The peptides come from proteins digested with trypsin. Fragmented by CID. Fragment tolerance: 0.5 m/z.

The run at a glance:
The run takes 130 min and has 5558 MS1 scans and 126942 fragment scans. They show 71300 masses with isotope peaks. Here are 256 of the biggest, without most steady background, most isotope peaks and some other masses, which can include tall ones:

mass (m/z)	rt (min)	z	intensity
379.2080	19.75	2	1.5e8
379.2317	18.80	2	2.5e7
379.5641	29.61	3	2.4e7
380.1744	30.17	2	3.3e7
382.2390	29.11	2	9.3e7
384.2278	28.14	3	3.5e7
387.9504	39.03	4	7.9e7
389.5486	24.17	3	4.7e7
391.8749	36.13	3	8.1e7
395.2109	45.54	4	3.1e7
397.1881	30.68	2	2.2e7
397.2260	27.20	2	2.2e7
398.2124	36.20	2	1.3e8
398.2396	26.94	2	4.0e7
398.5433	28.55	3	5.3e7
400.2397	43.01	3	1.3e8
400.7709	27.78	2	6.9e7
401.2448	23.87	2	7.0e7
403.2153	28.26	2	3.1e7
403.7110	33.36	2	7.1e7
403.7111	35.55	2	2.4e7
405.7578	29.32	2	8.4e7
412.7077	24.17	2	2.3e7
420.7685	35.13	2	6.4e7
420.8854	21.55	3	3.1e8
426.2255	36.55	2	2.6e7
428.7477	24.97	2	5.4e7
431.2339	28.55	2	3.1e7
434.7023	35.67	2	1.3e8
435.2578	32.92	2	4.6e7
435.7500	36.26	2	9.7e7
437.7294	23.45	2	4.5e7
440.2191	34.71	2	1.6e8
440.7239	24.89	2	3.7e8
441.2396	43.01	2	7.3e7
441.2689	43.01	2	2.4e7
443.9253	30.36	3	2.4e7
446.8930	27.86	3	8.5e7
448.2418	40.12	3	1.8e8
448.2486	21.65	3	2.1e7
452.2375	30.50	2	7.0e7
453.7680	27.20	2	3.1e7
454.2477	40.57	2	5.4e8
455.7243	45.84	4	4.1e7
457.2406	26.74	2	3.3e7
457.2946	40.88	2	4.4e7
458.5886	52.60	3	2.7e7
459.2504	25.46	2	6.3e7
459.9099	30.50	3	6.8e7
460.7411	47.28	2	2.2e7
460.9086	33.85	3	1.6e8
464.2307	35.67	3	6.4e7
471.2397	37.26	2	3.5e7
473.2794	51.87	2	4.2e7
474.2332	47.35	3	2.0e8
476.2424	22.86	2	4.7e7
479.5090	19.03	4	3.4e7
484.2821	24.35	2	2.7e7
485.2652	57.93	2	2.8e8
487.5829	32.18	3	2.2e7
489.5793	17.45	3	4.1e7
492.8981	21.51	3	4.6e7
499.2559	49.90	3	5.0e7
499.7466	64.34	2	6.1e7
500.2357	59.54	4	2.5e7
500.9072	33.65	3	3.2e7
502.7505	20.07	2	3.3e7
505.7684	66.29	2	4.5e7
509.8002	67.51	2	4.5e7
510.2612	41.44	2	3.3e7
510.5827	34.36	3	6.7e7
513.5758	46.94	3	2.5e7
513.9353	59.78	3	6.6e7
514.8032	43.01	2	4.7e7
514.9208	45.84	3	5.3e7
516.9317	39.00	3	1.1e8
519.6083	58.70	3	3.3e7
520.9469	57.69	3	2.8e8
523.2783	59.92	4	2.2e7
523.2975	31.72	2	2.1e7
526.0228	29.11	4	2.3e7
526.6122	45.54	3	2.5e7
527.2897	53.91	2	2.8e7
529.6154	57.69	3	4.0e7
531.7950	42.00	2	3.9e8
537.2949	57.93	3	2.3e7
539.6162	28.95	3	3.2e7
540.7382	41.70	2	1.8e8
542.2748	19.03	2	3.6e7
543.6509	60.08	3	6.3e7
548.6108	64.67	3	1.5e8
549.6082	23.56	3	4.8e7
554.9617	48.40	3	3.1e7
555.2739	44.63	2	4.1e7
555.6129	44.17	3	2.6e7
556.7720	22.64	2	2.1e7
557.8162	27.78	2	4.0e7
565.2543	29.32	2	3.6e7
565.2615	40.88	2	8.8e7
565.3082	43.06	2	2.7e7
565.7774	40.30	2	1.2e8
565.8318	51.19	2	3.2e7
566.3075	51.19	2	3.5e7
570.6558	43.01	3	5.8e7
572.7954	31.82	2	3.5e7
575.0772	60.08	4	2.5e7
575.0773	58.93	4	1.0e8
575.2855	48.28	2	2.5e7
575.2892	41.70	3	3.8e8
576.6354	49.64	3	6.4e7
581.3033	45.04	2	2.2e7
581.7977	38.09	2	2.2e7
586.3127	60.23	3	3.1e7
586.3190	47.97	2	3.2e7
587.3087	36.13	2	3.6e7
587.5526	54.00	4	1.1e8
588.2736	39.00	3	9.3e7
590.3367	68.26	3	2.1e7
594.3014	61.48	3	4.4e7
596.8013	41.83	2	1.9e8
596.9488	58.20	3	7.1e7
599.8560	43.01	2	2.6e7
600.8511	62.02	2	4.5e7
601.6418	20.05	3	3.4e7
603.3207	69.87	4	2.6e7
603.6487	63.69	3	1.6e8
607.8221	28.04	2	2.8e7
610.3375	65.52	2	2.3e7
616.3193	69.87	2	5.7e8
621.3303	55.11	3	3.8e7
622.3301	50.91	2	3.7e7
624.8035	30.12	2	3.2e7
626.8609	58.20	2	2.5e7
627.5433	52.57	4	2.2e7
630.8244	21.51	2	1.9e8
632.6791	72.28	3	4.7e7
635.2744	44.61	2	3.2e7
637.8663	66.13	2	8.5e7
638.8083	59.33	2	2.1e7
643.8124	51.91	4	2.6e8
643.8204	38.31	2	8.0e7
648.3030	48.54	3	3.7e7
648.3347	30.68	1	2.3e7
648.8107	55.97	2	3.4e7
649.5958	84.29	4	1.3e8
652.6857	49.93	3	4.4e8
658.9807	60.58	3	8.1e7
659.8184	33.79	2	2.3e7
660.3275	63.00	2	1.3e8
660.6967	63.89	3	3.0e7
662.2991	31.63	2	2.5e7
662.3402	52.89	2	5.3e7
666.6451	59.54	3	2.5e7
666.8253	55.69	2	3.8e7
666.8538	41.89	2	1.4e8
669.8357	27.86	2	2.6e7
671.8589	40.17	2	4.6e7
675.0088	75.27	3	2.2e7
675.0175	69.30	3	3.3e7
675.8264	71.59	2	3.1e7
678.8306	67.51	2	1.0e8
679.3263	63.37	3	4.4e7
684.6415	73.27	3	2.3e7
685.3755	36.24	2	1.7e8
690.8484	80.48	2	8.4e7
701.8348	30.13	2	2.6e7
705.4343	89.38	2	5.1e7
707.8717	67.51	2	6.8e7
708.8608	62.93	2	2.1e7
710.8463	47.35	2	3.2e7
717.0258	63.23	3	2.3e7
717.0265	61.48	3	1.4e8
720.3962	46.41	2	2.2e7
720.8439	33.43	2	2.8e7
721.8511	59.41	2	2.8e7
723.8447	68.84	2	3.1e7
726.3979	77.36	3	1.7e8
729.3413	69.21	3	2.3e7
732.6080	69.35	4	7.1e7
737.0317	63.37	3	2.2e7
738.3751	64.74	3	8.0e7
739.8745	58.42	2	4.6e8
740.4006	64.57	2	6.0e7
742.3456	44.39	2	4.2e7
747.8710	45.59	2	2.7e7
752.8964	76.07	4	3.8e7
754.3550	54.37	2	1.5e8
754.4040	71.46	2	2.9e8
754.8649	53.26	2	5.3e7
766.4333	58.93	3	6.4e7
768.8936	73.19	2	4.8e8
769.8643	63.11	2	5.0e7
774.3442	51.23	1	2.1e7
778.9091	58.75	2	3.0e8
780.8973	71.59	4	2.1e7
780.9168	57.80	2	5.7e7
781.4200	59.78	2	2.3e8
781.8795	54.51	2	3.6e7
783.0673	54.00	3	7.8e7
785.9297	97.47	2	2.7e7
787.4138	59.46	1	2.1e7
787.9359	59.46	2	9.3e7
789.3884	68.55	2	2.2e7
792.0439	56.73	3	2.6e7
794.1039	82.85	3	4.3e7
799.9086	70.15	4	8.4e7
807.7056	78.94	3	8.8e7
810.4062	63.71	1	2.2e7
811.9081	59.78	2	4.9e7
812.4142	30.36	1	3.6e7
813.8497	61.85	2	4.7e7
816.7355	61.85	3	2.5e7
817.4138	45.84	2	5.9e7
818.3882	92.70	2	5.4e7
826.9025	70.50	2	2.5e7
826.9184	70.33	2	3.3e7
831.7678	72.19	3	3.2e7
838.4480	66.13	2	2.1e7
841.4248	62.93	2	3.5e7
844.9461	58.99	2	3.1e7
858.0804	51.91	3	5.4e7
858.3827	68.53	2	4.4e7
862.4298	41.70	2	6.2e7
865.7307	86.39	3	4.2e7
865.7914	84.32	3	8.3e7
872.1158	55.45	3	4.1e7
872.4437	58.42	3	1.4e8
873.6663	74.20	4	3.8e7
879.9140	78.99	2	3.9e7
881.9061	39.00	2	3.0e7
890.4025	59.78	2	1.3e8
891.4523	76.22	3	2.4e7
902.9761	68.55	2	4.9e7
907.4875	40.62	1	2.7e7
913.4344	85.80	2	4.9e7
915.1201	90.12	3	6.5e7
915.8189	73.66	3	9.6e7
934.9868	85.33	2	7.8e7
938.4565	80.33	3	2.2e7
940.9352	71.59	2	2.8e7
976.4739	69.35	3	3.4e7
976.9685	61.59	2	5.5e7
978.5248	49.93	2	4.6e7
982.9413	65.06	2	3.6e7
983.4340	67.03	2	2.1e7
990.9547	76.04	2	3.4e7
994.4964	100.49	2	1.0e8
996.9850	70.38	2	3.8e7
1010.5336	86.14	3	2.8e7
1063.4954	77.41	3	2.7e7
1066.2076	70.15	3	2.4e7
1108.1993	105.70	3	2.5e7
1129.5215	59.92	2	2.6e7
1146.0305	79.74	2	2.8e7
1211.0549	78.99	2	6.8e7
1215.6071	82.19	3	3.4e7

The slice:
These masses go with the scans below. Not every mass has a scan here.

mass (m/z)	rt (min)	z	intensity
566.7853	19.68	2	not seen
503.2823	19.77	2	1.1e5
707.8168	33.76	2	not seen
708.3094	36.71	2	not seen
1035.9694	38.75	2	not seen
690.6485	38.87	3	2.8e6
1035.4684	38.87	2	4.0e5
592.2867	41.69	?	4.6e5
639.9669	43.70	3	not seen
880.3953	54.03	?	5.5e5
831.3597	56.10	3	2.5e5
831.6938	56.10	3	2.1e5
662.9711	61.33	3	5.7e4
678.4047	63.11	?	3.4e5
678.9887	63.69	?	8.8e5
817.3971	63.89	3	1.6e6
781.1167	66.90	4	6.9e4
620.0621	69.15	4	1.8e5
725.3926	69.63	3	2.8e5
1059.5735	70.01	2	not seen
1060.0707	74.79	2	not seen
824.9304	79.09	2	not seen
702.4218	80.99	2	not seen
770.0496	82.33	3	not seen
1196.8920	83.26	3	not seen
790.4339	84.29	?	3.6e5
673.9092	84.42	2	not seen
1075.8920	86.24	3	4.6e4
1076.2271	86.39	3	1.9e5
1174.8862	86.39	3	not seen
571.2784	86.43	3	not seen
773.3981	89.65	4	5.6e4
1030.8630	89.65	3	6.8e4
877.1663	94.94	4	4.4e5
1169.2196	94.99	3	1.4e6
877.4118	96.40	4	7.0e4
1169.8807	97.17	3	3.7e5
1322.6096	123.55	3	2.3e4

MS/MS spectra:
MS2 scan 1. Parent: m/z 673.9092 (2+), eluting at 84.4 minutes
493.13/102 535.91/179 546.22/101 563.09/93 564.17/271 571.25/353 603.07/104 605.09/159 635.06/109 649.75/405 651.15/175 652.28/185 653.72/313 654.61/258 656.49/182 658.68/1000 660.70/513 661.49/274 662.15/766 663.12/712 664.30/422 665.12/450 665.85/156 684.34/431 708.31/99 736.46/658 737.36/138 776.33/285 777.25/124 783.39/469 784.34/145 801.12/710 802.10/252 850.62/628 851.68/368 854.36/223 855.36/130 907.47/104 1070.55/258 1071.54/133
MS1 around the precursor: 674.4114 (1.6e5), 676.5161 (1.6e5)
Marked peaks: 571.25 (y5), 684.34 (y6), 783.39 (y7), 854.36 (y8), 1070.55 (y10), 535.91 (y10++), 493.13 (b4), 564.17 (b5), 776.33 (b7), 546.22 (b5-H2O), 665.12 (prec-H2O++), 777.25 (b7 M+1), 784.34 (y7 M+1), 1071.54 (y10 M+1)
Call: YLCLAVLPLITK [leaning]

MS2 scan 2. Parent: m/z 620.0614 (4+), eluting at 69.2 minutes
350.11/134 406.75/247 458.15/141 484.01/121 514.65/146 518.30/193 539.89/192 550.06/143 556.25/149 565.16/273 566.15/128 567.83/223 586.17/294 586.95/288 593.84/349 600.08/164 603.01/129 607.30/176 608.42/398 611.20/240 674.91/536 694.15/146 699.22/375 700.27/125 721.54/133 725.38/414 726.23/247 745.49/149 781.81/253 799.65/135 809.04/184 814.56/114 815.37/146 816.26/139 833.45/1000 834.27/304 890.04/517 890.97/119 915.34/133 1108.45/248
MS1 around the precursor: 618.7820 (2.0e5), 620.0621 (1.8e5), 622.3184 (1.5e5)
Marked peaks: 518.30 (y9++), 567.83 (y10++), 674.91 (y12++), 725.38 (y13++), 484.01 (y13+++), 781.81 (y14++), 833.45 (y15++), 890.04 (y16++), 593.84 (y16+++), 586.17 (b4), 699.22 (b5), 350.11 (b5++), 406.75 (b6++), 915.34 (b7), 458.15 (b7++), 608.42 (y11-H2O++), 556.25 (y15+++ or b9-H2O++), 700.27 (b5 M+1)
Call: REWNILCITDVVYNHTATNSK [fairly confident]

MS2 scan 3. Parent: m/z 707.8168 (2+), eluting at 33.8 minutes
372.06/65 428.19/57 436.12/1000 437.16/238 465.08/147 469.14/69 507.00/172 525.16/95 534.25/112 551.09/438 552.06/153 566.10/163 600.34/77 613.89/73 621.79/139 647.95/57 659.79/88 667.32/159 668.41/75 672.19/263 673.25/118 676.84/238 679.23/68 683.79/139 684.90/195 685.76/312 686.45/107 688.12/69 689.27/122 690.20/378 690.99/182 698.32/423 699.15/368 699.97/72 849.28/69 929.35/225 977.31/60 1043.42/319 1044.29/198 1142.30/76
Marked peaks: 566.10 (y5), 929.35 (y8), 465.08 (y8++), 1043.42 (y9), 1142.30 (y10), 372.06 (b4), 849.28 (b8), 469.14 (b5-NH3), 698.32 (prec-H2O++), 1044.29 (y9 M+1)
Call: TGNVNSEFSMNSK [fairly confident]

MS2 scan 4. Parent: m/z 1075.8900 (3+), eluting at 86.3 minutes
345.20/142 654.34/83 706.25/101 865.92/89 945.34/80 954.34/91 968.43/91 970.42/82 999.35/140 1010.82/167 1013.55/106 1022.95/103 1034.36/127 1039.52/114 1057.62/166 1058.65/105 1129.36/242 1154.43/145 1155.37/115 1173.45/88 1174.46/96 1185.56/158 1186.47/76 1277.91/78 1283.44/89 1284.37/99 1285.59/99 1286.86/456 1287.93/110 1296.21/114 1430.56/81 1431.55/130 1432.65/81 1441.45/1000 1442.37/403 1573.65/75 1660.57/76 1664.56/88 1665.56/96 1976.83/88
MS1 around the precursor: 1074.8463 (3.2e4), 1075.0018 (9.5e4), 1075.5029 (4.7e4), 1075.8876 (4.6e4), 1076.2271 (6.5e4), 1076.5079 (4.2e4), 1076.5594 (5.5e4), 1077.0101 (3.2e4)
Marked peaks: 345.20 (y3), 654.34 (y6), 999.35 (b9), 1185.56 (b11), 1022.95 (b19++), 1129.36 (b21++), 1286.86 (b24++), 1441.45 (b27++), 1039.52 (b10-NH3), 1186.47 (b11 M+1)
Call: VLPENIYGIGEPC(cam)ETSDAVLVSEVPLVPTK [tentative]

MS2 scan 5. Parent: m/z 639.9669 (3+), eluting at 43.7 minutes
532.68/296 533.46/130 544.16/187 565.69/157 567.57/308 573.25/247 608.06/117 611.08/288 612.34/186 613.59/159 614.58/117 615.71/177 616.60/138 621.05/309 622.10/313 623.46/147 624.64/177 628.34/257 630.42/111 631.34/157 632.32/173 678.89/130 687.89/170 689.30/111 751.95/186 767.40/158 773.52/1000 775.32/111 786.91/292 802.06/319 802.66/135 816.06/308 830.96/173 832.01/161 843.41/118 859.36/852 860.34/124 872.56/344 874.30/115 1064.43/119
Marked peaks: 874.30 (y8), 630.42 (y13++), 843.41 (b9), 687.89 (b15++), 544.16 (y5 or b6-H2O), 678.89 (y14++ or b15-H2O++), 872.56 (y18++ or b19++)
Call: SSGSRSPSPSGGSGWGSPQR [fairly confident]

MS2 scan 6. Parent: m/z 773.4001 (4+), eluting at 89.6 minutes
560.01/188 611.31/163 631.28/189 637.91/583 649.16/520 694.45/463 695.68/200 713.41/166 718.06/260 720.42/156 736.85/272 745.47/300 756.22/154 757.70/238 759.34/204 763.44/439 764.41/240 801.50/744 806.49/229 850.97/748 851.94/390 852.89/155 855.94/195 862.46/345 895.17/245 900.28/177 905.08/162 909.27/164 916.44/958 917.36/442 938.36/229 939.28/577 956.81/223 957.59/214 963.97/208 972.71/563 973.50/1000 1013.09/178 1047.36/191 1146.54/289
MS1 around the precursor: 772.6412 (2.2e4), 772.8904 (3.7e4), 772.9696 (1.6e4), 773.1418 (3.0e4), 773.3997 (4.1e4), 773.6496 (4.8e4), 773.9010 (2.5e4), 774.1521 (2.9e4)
Marked peaks: 637.91 (y12++), 694.45 (y13++), 801.50 (y15++), 850.97 (y16++), 916.44 (y17++), 649.16 (y18+++), 1047.36 (b9), 1146.54 (b10), 745.47 (b13++), 909.27 (b16++)
Call: KVLETVFDDVIMVDVLDSGDSAHLTLMK [fairly confident]

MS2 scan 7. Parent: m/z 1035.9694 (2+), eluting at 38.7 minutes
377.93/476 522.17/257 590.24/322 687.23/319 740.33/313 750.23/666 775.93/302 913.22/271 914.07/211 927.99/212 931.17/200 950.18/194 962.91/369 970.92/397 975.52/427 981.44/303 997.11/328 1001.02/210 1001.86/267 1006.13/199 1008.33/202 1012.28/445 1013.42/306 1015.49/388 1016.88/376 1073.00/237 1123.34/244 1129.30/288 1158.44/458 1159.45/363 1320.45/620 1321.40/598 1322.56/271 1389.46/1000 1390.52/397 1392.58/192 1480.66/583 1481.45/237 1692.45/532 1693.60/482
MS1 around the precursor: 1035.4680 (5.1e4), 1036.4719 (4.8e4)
Marked peaks: 377.93 (y3), 590.24 (y5), 750.23 (y6), 1012.28 (y8), 687.23 (b5), 1320.45 (b10), 1480.66 (b11), 1692.45 (b13), 1123.34 (y9-NH3), 522.17 (a4), 913.22 (y7 or b7-NH3), 1013.42 (y8 M+1), 1321.40 (b10 M+1), 1693.60 (b13 M+1)
Call: RFVFHNEQVYC(cam)PDC(cam)AK selected as M+1 [doubtful] or RFVFHN(deam)EQVYC(cam)PDC(cam)AK [doubtful]

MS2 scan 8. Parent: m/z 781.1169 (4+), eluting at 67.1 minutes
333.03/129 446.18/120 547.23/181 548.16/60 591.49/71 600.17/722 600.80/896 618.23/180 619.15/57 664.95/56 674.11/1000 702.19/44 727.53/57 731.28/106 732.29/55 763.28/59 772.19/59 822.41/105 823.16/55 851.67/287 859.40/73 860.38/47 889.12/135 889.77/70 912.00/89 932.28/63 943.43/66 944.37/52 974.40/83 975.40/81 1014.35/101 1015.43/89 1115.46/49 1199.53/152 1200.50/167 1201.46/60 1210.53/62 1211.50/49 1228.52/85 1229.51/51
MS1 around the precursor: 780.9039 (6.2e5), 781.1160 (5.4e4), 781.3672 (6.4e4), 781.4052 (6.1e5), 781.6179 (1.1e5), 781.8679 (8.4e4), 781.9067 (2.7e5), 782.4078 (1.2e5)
Marked peaks: 618.23 (y6), 974.40 (y9), 1200.50 (b11), 600.80 (b11++), 600.17 (y6-H2O), 1014.35 (b9 or y10-NH3), 619.15 (y6 M+1), 1201.46 (b11 M+1)
Call: TLFLTLPDIGEEGASDGDSGDGEARGLSEGR [tentative] or SVGRAFLEYYQEHLAFAC(cam)PTEDIYLE [doubtful]
The fragments do not clearly separate these candidates.

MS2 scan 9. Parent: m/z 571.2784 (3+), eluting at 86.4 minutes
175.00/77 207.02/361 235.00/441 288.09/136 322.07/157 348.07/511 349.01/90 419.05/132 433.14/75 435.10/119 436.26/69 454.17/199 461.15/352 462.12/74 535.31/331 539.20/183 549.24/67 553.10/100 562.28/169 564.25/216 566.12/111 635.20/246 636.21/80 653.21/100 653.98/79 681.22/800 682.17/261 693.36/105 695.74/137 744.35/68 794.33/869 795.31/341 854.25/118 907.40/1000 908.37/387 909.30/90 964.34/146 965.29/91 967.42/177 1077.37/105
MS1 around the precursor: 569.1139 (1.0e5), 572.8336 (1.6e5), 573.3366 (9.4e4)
Marked peaks: 175.00 (y1), 322.07 (y2), 435.10 (y3), 564.25 (y4), 653.21 (y11++), 964.34 (b9), 1077.37 (b10), 695.74 (b13++), 539.20 (y9++ or b10++), 635.20 (b6 or y5), 965.29 (b9 M+1)
Call: ADGYIDAEELAEIFR [fairly confident]

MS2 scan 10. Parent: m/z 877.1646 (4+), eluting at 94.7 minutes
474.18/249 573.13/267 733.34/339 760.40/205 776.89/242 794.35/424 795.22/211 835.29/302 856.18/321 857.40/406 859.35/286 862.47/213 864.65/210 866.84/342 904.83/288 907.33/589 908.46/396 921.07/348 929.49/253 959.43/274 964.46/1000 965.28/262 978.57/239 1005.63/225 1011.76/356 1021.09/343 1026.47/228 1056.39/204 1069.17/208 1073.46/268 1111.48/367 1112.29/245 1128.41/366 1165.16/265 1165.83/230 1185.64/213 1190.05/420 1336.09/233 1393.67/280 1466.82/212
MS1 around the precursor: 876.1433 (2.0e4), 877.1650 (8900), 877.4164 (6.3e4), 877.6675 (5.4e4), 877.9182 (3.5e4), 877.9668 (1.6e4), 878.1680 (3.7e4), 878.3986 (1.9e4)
Marked peaks: 474.18 (y4), 573.13 (y5), 835.29 (y7), 921.07 (y16++), 1021.09 (y18++), 1056.39 (y19++), 904.83 (y24+++), 794.35 (b6), 907.33 (b7), 1011.76 (b17++), 1069.17 (b18++), 1190.05 (b21++), 1336.09 (b23++), 1393.67 (b24++), 964.46 (y8 or y17++), 795.22 (b6 M+1), 908.46 (b7 M+1)
Call: IEFEQFLPMMQAISNNKDQGGYEDFVEGLR [fairly confident]

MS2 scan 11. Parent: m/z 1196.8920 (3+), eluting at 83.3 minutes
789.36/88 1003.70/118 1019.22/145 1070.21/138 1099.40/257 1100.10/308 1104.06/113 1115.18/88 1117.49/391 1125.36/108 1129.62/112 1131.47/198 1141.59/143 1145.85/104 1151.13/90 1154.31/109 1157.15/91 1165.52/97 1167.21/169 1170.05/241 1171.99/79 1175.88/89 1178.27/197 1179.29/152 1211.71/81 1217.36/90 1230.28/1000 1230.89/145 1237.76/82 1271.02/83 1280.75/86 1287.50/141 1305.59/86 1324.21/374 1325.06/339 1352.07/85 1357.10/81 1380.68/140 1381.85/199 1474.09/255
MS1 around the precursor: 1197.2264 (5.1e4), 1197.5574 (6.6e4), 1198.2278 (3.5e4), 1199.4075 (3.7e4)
Marked peaks: 1117.49 (y9), 1230.28 (y22++), 1280.75 (y23++), 1324.21 (y24++), 1380.68 (y25++), 1474.09 (y26++)
Call: NDYSYWLSTPEPM(ox)PMSMAPISGDNIRPFISR [doubtful] or NDYSYWLSTPEPMPMSM(ox)APISGDNIRPFISR [doubtful] or NDYSYWLSTPEPMPM(ox)SMAPISGDNIRPFISR [doubtful]
The fragments leave the site open.

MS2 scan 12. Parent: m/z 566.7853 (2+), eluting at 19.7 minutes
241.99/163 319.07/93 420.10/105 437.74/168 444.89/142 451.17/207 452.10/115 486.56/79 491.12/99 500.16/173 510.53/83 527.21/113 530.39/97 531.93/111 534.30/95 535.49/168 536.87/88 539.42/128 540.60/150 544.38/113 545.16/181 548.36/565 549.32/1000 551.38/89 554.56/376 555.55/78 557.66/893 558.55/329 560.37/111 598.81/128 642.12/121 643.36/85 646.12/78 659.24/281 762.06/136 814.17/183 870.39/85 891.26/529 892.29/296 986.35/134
Marked peaks: 319.07 (y3), 420.10 (y4), 491.12 (y5), 762.06 (y8), 891.26 (y9), 241.99 (b2), 500.16 (b4), 642.12 (b6), 814.17 (b8), 545.16 (y6-NH3), 557.66 (prec-H2O++), 892.29 (y9 M+1)
Call: LQQ(deam)EAAATGSR [confident]

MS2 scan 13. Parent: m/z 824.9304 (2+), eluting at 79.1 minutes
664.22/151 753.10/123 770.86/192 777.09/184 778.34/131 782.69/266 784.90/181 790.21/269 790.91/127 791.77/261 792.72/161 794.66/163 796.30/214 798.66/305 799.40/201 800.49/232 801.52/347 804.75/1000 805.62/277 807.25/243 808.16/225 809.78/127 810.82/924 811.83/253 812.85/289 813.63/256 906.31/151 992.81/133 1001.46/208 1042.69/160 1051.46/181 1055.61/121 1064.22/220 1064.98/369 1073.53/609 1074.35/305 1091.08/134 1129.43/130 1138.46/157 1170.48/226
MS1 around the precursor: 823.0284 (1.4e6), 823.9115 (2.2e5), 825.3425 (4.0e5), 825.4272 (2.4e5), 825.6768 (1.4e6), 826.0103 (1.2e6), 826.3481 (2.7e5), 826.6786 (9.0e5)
Marked peaks: 1073.53 (y9), 1170.48 (y10), 1064.22 (b9), 1074.35 (y9 M+1)
Call: YEADPVELFEIPVK [tentative] or M(ox)AYPKENPARQLSK [doubtful]
The fragments do not clearly separate these candidates.

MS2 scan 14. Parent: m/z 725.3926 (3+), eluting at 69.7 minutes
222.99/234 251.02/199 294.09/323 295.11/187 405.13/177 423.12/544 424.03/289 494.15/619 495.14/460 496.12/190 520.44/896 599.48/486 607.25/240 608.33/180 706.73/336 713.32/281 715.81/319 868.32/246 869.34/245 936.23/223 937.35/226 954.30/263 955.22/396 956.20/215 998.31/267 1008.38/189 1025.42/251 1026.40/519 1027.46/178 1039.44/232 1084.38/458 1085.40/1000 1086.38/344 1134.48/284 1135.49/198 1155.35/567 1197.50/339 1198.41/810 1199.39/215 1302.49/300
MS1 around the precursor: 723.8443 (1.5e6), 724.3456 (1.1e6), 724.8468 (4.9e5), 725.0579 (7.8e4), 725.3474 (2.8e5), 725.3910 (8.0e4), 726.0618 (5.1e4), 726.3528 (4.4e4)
Marked peaks: no ion series assigned
Call: none found

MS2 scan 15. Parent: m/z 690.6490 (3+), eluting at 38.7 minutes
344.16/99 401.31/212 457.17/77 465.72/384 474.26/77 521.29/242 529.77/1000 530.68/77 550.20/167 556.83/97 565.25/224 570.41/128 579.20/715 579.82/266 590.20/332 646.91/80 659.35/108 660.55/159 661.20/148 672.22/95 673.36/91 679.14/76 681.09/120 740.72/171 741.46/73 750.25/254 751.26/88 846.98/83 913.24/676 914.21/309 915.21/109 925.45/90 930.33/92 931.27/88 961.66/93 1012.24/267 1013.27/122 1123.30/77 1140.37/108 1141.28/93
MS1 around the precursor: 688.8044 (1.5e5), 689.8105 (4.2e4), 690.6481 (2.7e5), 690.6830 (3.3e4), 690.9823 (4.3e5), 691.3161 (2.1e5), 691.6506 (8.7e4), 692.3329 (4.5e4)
Marked peaks: 590.20 (y5), 750.25 (y6), 913.24 (y7), 457.17 (y7++), 1012.24 (y8), 1140.37 (y9), 556.83 (y13+++), 550.20 (b4), 344.16 (b5++), 401.31 (b6++), 930.33 (b7), 465.72 (b7++), 529.77 (b8++), 579.20 (b9++), 661.20 (b10++), 740.72 (b11++), 846.98 (b13++), 1123.30 (y9-NH3), 570.41 (b9-H2O++ or y9++), 751.26 (y6 M+1), 914.21 (y7 M+1), 1013.27 (y8 M+1), 1141.28 (y9 M+1)
Call: RFVFHNEQVYC(cam)PDC(cam)AK [confident]

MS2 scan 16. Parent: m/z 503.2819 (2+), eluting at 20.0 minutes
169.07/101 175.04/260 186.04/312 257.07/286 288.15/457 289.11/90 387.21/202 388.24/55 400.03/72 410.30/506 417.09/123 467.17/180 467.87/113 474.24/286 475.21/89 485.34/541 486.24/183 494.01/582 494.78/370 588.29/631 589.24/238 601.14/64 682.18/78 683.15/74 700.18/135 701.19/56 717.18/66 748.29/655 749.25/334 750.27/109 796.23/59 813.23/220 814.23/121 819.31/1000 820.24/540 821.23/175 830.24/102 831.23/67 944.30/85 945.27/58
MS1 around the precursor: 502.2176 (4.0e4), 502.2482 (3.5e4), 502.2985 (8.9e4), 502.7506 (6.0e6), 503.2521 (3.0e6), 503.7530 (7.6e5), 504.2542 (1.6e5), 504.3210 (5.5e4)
Marked peaks: 175.04 (y1), 288.15 (y2), 474.24 (y4), 819.31 (y7), 410.30 (y7++), 588.29 (y5-NH3), 494.01 (prec-H2O++), 475.21 (y4 M+1), 589.24 (y5-NH3 M+1), 820.24 (y7 M+1)
Call: WTIMVSLR [tentative]

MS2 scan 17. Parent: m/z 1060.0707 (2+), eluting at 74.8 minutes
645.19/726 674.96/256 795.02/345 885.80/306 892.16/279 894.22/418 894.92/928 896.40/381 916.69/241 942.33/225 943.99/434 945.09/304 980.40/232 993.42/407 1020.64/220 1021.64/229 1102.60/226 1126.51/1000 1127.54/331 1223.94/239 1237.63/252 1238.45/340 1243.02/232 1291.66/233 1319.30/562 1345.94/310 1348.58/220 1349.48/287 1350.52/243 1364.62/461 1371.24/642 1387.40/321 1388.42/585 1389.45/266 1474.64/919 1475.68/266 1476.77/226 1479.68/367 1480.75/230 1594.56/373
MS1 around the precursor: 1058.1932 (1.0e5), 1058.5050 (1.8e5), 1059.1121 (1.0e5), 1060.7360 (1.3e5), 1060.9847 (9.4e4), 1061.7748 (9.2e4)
Marked peaks: 645.19 (y5), 942.33 (y8), 1126.51 (y10), 1364.62 (y12), 1479.68 (y13), 1594.56 (y14), 993.42 (b9), 1474.64 (b14), 1127.54 (y10 M+1), 1475.68 (b14 M+1), 1480.75 (y13 M+1)
Call: VAIQLN(deam)DTHPSLAIPELMR [leaning]

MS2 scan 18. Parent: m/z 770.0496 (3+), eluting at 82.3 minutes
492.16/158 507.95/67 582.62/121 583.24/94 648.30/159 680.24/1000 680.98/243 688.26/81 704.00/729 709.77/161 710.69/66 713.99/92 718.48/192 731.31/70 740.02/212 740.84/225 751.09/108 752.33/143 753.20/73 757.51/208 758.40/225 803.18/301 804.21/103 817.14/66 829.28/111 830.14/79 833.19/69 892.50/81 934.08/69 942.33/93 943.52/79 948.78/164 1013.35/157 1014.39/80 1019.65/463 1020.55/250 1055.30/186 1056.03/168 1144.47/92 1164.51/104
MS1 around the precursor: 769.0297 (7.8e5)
Marked peaks: 492.16 (y4), 688.26 (y6), 1164.51 (y10), 582.62 (y10++), 648.30 (y11++), 740.84 (y13++), 829.28 (b7), 942.33 (b8), 1013.35 (b9), 1144.47 (b10), 731.31 (y13-H2O++), 1014.39 (b9 M+1)
Call: WVDTQ(deam)VVLAMPYDTPVPGYR [tentative]

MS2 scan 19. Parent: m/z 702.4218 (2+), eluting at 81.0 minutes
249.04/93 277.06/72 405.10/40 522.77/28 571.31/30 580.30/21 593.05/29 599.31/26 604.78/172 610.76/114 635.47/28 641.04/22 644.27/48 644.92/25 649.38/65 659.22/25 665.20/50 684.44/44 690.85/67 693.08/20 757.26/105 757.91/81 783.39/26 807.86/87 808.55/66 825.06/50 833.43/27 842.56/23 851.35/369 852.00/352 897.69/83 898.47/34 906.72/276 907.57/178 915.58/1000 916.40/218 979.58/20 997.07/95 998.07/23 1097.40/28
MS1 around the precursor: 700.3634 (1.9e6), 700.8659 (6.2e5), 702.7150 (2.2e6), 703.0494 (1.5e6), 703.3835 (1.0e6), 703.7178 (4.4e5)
Marked peaks: 571.31 (y5), 684.44 (y6), 783.39 (y7), 277.06 (b2), 833.43 (b7), 249.04 (a2)
Call: YLC(cam)LAVLPLITK [fairly confident]

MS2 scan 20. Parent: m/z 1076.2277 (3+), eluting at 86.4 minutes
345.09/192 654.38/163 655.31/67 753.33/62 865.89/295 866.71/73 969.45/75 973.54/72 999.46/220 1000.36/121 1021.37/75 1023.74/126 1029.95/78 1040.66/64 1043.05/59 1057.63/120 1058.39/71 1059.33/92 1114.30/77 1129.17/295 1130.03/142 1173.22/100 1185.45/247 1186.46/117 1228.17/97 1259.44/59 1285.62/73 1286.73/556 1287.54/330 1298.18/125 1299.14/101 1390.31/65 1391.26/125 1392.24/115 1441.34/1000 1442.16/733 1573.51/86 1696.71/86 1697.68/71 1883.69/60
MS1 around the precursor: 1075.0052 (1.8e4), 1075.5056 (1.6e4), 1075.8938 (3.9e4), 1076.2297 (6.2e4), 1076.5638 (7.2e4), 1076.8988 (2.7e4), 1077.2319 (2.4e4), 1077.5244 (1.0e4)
Marked peaks: 345.09 (y3), 654.38 (y6), 753.33 (y7), 969.45 (y9), 1021.37 (y19++), 1114.30 (y21++), 999.46 (b9), 1185.45 (b11), 973.54 (b18++), 1129.17 (b21++), 1286.73 (b24++), 1441.34 (b27++), 1228.17 (b23-H2O++), 655.31 (y6 M+1), 1000.36 (b9 M+1), 1186.46 (b11 M+1)
Call: VLPENIYGIGEPC(cam)ETSDAVLVSEVPLVPTK selected as M+1 [tentative]

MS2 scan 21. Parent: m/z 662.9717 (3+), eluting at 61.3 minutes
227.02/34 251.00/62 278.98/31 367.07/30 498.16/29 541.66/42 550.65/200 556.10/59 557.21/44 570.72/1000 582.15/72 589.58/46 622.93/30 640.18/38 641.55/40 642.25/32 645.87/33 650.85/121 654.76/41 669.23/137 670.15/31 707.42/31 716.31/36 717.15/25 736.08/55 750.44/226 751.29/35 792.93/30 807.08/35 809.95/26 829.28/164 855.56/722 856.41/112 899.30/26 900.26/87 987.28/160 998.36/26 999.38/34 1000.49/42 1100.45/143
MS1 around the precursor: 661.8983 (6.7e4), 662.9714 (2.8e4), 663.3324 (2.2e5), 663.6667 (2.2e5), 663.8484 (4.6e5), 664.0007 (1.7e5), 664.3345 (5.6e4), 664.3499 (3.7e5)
Marked peaks: 227.02 (y3++), 556.10 (y4), 669.23 (y5), 855.56 (y7), 716.31 (b13++), 750.44 (y6-H2O), 999.38 (b9-H2O), 650.85 (b12-H2O++), 670.15 (y5 M+1), 856.41 (y7 M+1)
Call: ELKDSEDSLDSVLCYDR [leaning]

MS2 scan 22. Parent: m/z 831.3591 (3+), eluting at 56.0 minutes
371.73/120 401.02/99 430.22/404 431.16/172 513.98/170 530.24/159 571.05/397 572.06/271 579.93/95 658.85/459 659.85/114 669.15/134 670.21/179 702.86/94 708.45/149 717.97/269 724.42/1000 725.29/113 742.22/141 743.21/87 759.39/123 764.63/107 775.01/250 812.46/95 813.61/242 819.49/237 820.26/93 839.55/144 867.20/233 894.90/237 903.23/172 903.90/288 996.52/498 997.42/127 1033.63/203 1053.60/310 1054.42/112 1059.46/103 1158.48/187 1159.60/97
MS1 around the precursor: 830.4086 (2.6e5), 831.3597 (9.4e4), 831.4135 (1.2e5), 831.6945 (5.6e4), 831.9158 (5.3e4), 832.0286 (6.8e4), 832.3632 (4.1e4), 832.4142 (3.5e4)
Marked peaks: 717.97 (y11++), 903.90 (y14++), 996.52 (y15++), 1053.60 (y16++), 702.86 (y16+++), 658.85 (y15-H2O+++), 670.21 (b6-NH3), 669.15 (y10++ or b6-H2O), 775.01 (y12++ or b13++), 839.55 (y13++ or b14++)
Call: EAGENWQENPETYEDSFYKR [fairly confident]

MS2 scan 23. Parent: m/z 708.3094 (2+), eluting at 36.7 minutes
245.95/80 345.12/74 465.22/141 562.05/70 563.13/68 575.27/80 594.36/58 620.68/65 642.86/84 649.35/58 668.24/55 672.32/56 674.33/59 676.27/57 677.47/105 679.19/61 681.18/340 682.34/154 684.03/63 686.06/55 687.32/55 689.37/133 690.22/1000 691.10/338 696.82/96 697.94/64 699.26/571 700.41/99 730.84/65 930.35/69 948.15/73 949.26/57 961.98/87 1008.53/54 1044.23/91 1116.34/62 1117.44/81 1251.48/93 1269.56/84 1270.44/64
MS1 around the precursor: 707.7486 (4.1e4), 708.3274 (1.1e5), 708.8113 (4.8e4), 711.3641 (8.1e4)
Marked peaks: no ion series assigned
Call: no confident match

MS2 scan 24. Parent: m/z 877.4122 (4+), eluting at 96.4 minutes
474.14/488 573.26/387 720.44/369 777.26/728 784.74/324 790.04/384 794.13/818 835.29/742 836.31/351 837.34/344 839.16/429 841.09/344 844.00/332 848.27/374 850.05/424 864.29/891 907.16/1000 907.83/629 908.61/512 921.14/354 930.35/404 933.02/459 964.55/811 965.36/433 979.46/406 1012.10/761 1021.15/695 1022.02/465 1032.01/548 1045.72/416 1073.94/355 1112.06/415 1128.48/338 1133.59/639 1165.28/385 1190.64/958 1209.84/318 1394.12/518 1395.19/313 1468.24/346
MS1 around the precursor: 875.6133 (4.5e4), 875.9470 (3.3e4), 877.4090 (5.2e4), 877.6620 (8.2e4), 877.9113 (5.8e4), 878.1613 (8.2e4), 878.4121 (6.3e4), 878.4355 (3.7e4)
Marked peaks: 474.14 (y4), 573.26 (y5), 720.44 (y6), 835.29 (y7), 864.29 (y15++), 921.14 (y16++), 1021.15 (y18++), 794.13 (b6), 907.16 (b7), 1012.10 (b17++), 1133.59 (b19++), 1190.64 (b21++), 1394.12 (b24++), 964.55 (y17++ or y8), 836.31 (y7 M+1)
Call: IEFEQFLPMMQ(deam)AISNNKDQGGYEDFVEGLR [doubtful] or IEFEQFLPMMQAISNN(deam)KDQGGYEDFVEGLR [doubtful] or IEFEQFLPMMQAISN(deam)NKDQGGYEDFVEGLR [doubtful] or IEFEQ(deam)FLPMMQAISNNKDQGGYEDFVEGLR [doubtful]
The fragments leave the site open.

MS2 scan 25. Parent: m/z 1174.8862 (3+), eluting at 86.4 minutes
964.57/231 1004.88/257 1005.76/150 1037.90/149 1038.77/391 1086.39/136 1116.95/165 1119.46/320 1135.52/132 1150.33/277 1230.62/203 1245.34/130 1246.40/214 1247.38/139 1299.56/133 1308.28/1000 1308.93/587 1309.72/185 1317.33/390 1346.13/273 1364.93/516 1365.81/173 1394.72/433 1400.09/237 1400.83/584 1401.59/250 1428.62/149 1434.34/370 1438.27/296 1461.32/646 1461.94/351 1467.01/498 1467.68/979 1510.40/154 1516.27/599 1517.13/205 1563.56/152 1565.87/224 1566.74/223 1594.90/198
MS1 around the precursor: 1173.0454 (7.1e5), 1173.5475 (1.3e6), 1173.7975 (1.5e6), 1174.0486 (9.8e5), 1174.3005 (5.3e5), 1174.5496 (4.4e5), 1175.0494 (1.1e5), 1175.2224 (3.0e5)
Marked peaks: 1308.28 (y23++), 1364.93 (y24++), 1438.27 (y25++), 1135.52 (b9), 964.57 (y8 or y17++), 1594.90 (b13 or y14-H2O)
Call: IEFEQFLPMM(ox)QAISNNKDQGGYEDFVEGLR selected as M+1 [tentative] or IEFEQFLPM(ox)MQAISNNKDQGGYEDFVEGLR selected as M+1 [doubtful]
The fragments leave the site open.

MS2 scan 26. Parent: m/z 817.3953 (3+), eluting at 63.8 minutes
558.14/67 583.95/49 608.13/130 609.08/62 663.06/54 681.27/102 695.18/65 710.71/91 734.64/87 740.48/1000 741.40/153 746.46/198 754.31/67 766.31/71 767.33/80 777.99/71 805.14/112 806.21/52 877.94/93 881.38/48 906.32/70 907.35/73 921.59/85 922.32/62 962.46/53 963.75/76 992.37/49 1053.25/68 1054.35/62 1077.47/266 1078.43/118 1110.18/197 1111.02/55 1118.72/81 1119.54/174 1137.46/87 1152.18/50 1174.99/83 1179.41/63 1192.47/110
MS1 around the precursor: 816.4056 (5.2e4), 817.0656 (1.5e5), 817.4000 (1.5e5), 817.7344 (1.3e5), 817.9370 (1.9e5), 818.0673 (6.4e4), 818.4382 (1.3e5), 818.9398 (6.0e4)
Marked peaks: 608.13 (y6), 695.18 (y7), 766.31 (y8), 1053.25 (y11), 1118.72 (y23++), 767.33 (b8), 1137.46 (b11), 777.99 (b16++), 877.94 (b18++), 921.59 (b19++), 1077.47 (b23-H2O++), 609.08 (y6 M+1)
Call: VIPAADLSEQISTAGTEASGTGN(deam)MK selected as M+1 [fairly confident]

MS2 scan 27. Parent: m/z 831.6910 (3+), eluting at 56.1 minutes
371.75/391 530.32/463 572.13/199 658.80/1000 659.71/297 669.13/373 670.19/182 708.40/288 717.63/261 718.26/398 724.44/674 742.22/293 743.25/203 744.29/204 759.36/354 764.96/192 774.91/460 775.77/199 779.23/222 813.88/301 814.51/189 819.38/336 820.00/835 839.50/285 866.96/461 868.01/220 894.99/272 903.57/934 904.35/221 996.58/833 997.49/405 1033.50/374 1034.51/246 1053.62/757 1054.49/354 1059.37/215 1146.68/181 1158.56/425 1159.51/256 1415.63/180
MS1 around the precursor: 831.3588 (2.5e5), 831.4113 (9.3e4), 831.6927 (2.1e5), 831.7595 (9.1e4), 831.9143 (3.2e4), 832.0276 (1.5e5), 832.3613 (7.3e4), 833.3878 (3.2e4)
Marked peaks: 718.26 (y11++), 903.57 (y14++), 996.58 (y15++), 1053.62 (y16++), 1146.68 (y18++), 764.96 (y18+++), 669.13 (y10++ or b6-H2O), 774.91 (y12++ or b13++), 839.50 (y13++ or b14++)
Call: EAGENWQENPETYEDSFYKR selected as M+1 [leaning] or EAGEN(deam)WQENPETYEDSFYKR [doubtful]

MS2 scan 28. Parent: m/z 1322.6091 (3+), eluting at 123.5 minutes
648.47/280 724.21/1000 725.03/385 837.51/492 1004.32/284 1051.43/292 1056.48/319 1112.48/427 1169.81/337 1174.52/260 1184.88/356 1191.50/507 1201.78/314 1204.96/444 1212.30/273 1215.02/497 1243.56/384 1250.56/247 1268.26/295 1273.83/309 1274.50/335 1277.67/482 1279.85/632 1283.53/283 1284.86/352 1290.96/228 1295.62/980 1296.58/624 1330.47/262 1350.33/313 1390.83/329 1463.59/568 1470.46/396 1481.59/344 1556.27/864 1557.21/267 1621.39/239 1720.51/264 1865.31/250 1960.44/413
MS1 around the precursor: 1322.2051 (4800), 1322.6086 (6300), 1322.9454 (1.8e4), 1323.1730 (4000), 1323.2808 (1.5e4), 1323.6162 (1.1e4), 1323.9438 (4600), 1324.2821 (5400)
Marked peaks: 724.21 (y7), 837.51 (y8), 1051.43 (y10), 1295.62 (y12), 648.47 (y12++), 1004.32 (y18++), 1330.47 (b11), 1279.85 (b21++), 1621.39 (b27++), 1556.27 (b26-H2O++), 725.03 (y7 M+1), 1296.58 (y12 M+1)
Call: (pyro)-QGEEEEEEEEEEEEEILEENLLPFTIIPNPLAGR [tentative]

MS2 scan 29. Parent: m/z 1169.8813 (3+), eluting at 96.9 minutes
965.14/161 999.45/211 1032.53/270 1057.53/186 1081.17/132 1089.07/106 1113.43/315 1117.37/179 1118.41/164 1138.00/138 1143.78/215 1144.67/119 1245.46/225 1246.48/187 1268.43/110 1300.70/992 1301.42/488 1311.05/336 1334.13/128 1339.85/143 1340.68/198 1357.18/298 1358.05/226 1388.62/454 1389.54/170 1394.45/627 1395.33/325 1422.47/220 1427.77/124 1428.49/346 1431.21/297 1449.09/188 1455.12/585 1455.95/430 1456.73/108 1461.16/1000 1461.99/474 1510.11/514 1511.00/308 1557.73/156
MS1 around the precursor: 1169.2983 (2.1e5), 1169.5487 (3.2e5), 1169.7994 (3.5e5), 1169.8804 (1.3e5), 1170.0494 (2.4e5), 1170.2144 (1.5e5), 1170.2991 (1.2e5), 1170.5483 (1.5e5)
Marked peaks: no ion series assigned
Call: unidentified

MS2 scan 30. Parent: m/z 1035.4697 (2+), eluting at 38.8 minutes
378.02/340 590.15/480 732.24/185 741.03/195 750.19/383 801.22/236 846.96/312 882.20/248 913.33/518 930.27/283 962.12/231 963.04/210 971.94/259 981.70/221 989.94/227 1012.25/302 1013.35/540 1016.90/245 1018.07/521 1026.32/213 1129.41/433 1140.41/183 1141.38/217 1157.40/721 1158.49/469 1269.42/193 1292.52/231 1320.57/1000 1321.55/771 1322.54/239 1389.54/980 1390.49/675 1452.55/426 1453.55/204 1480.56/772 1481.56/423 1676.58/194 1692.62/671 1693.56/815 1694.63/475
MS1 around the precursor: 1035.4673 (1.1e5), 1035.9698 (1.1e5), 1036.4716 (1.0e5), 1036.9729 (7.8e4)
The same neutral mass as scan 15, in a different charge state and at about the same time. The peaks in common include that scan's b7, b11++, b13++, y5, y6, y8 and y9.
Marked peaks: 378.02 (y3), 590.15 (y5), 750.19 (y6), 1012.25 (y8), 1140.41 (y9), 1269.42 (y10), 801.22 (b6), 930.27 (b7), 1157.40 (b9), 1320.57 (b10), 1480.56 (b11), 741.03 (b11++), 1692.62 (b13), 846.96 (b13++), 1292.52 (a10), 913.33 (y7 or b7-NH3), 1026.32 (prec-H2O++), 1158.49 (b9 M+1), 1321.55 (b10 M+1), 1481.56 (b11 M+1), 1693.56 (b13 M+1)
Call: RFVFHNEQVYC(cam)PDC(cam)AK [confident]

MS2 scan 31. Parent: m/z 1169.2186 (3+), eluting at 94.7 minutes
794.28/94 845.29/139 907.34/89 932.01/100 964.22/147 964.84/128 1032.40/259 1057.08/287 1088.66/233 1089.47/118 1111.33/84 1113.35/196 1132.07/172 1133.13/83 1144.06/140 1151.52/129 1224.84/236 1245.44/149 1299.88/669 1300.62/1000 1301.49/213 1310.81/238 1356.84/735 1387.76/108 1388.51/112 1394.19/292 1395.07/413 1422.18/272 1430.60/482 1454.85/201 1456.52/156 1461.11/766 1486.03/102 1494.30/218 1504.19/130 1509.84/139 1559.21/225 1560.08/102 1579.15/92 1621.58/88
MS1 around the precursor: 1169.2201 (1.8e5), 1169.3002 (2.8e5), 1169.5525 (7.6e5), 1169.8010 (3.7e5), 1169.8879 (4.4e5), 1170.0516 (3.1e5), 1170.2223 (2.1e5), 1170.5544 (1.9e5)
Marked peaks: 964.84 (y17++), 1299.88 (y23++), 1356.84 (y24++), 1430.60 (y25++), 1494.30 (y26++), 1088.66 (y28+++), 794.28 (b6), 907.34 (b7)
Call: IEFEQFLPMMQAISNNKDQGGYEDFVEGLR [fairly confident]

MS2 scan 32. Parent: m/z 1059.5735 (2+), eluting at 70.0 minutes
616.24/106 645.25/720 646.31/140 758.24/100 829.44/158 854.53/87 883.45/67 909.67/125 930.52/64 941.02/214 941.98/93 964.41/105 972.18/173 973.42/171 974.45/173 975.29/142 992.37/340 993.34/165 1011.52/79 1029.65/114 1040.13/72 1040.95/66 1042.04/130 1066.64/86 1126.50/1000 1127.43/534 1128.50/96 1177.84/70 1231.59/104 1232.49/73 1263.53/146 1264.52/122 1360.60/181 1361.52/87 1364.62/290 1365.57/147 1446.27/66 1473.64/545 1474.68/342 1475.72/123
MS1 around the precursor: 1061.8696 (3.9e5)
Marked peaks: 645.25 (y5), 758.24 (y6), 829.44 (y7), 1126.50 (y10), 1263.53 (y11), 1364.62 (y12), 992.37 (b9), 1360.60 (b13), 1473.64 (b14), 1011.52 (y9-H2O), 964.41 (a9), 974.45 (b9-H2O or y17++), 646.31 (y5 M+1), 993.34 (b9 M+1), 1127.43 (y10 M+1), 1264.52 (y11 M+1), 1361.52 (b13 M+1), 1365.57 (y12 M+1), 1474.68 (b14 M+1)
Call: VAIQLNDTHPSLAIPELMR [fairly confident]

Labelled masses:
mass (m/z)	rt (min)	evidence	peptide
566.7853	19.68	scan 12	LQQ(deam)EAAATGSR
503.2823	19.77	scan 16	WTIMVSLR (only a guess)
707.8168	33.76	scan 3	TGNVNSEFSMNSK
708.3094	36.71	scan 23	unknown
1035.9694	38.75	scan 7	RFVFHNEQVYC(cam)PDC(cam)AK selected as M+1 (only a guess)
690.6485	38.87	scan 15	RFVFHNEQVYC(cam)PDC(cam)AK
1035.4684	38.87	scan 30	RFVFHNEQVYC(cam)PDC(cam)AK
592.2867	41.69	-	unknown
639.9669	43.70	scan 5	SSGSRSPSPSGGSGWGSPQR
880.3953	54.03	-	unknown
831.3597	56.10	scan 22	EAGENWQENPETYEDSFYKR
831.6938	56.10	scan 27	EAGENWQENPETYEDSFYKR selected as M+1 (modification uncertain)
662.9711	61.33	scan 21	ELKDSEDSLDSVLCYDR (uncertain)
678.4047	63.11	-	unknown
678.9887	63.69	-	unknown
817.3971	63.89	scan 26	VIPAADLSEQISTAGTEASGTGN(deam)MK selected as M+1
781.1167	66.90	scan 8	TLFLTLPDIGEEGASDGDSGDGEARGLSEGR (only a guess)
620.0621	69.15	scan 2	REWNILCITDVVYNHTATNSK
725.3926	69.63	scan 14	unknown
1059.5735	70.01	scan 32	VAIQLNDTHPSLAIPELMR
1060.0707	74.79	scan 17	VAIQLN(deam)DTHPSLAIPELMR (uncertain)
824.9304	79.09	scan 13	YEADPVELFEIPVK (uncertain)
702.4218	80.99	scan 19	YLC(cam)LAVLPLITK
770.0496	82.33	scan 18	WVDTQ(deam)VVLAMPYDTPVPGYR (uncertain)
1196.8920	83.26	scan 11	NDYSYWLSTPEPM(ox)PMSMAPISGDNIRPFISR (only a guess)
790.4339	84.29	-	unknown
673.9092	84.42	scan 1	YLCLAVLPLITK (uncertain)
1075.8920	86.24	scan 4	VLPENIYGIGEPC(cam)ETSDAVLVSEVPLVPTK (uncertain)
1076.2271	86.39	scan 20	VLPENIYGIGEPC(cam)ETSDAVLVSEVPLVPTK selected as M+1 (uncertain)
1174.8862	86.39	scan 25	IEFEQFLPMM(ox)QAISNNKDQGGYEDFVEGLR selected as M+1 (only a guess)
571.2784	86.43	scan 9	ADGYIDAEELAEIFR
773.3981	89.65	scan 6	KVLETVFDDVIMVDVLDSGDSAHLTLMK
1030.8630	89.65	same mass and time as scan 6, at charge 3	KVLETVFDDVIMVDVLDSGDSAHLTLMK
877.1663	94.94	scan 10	IEFEQFLPMMQAISNNKDQGGYEDFVEGLR
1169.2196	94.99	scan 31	IEFEQFLPMMQAISNNKDQGGYEDFVEGLR
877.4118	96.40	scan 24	IEFEQFLPMMQ(deam)AISNNKDQGGYEDFVEGLR (only a guess)
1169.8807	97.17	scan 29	unknown
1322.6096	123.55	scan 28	(pyro)-QGEEEEEEEEEEEEEILEENLLPFTIIPNPLAGR (uncertain)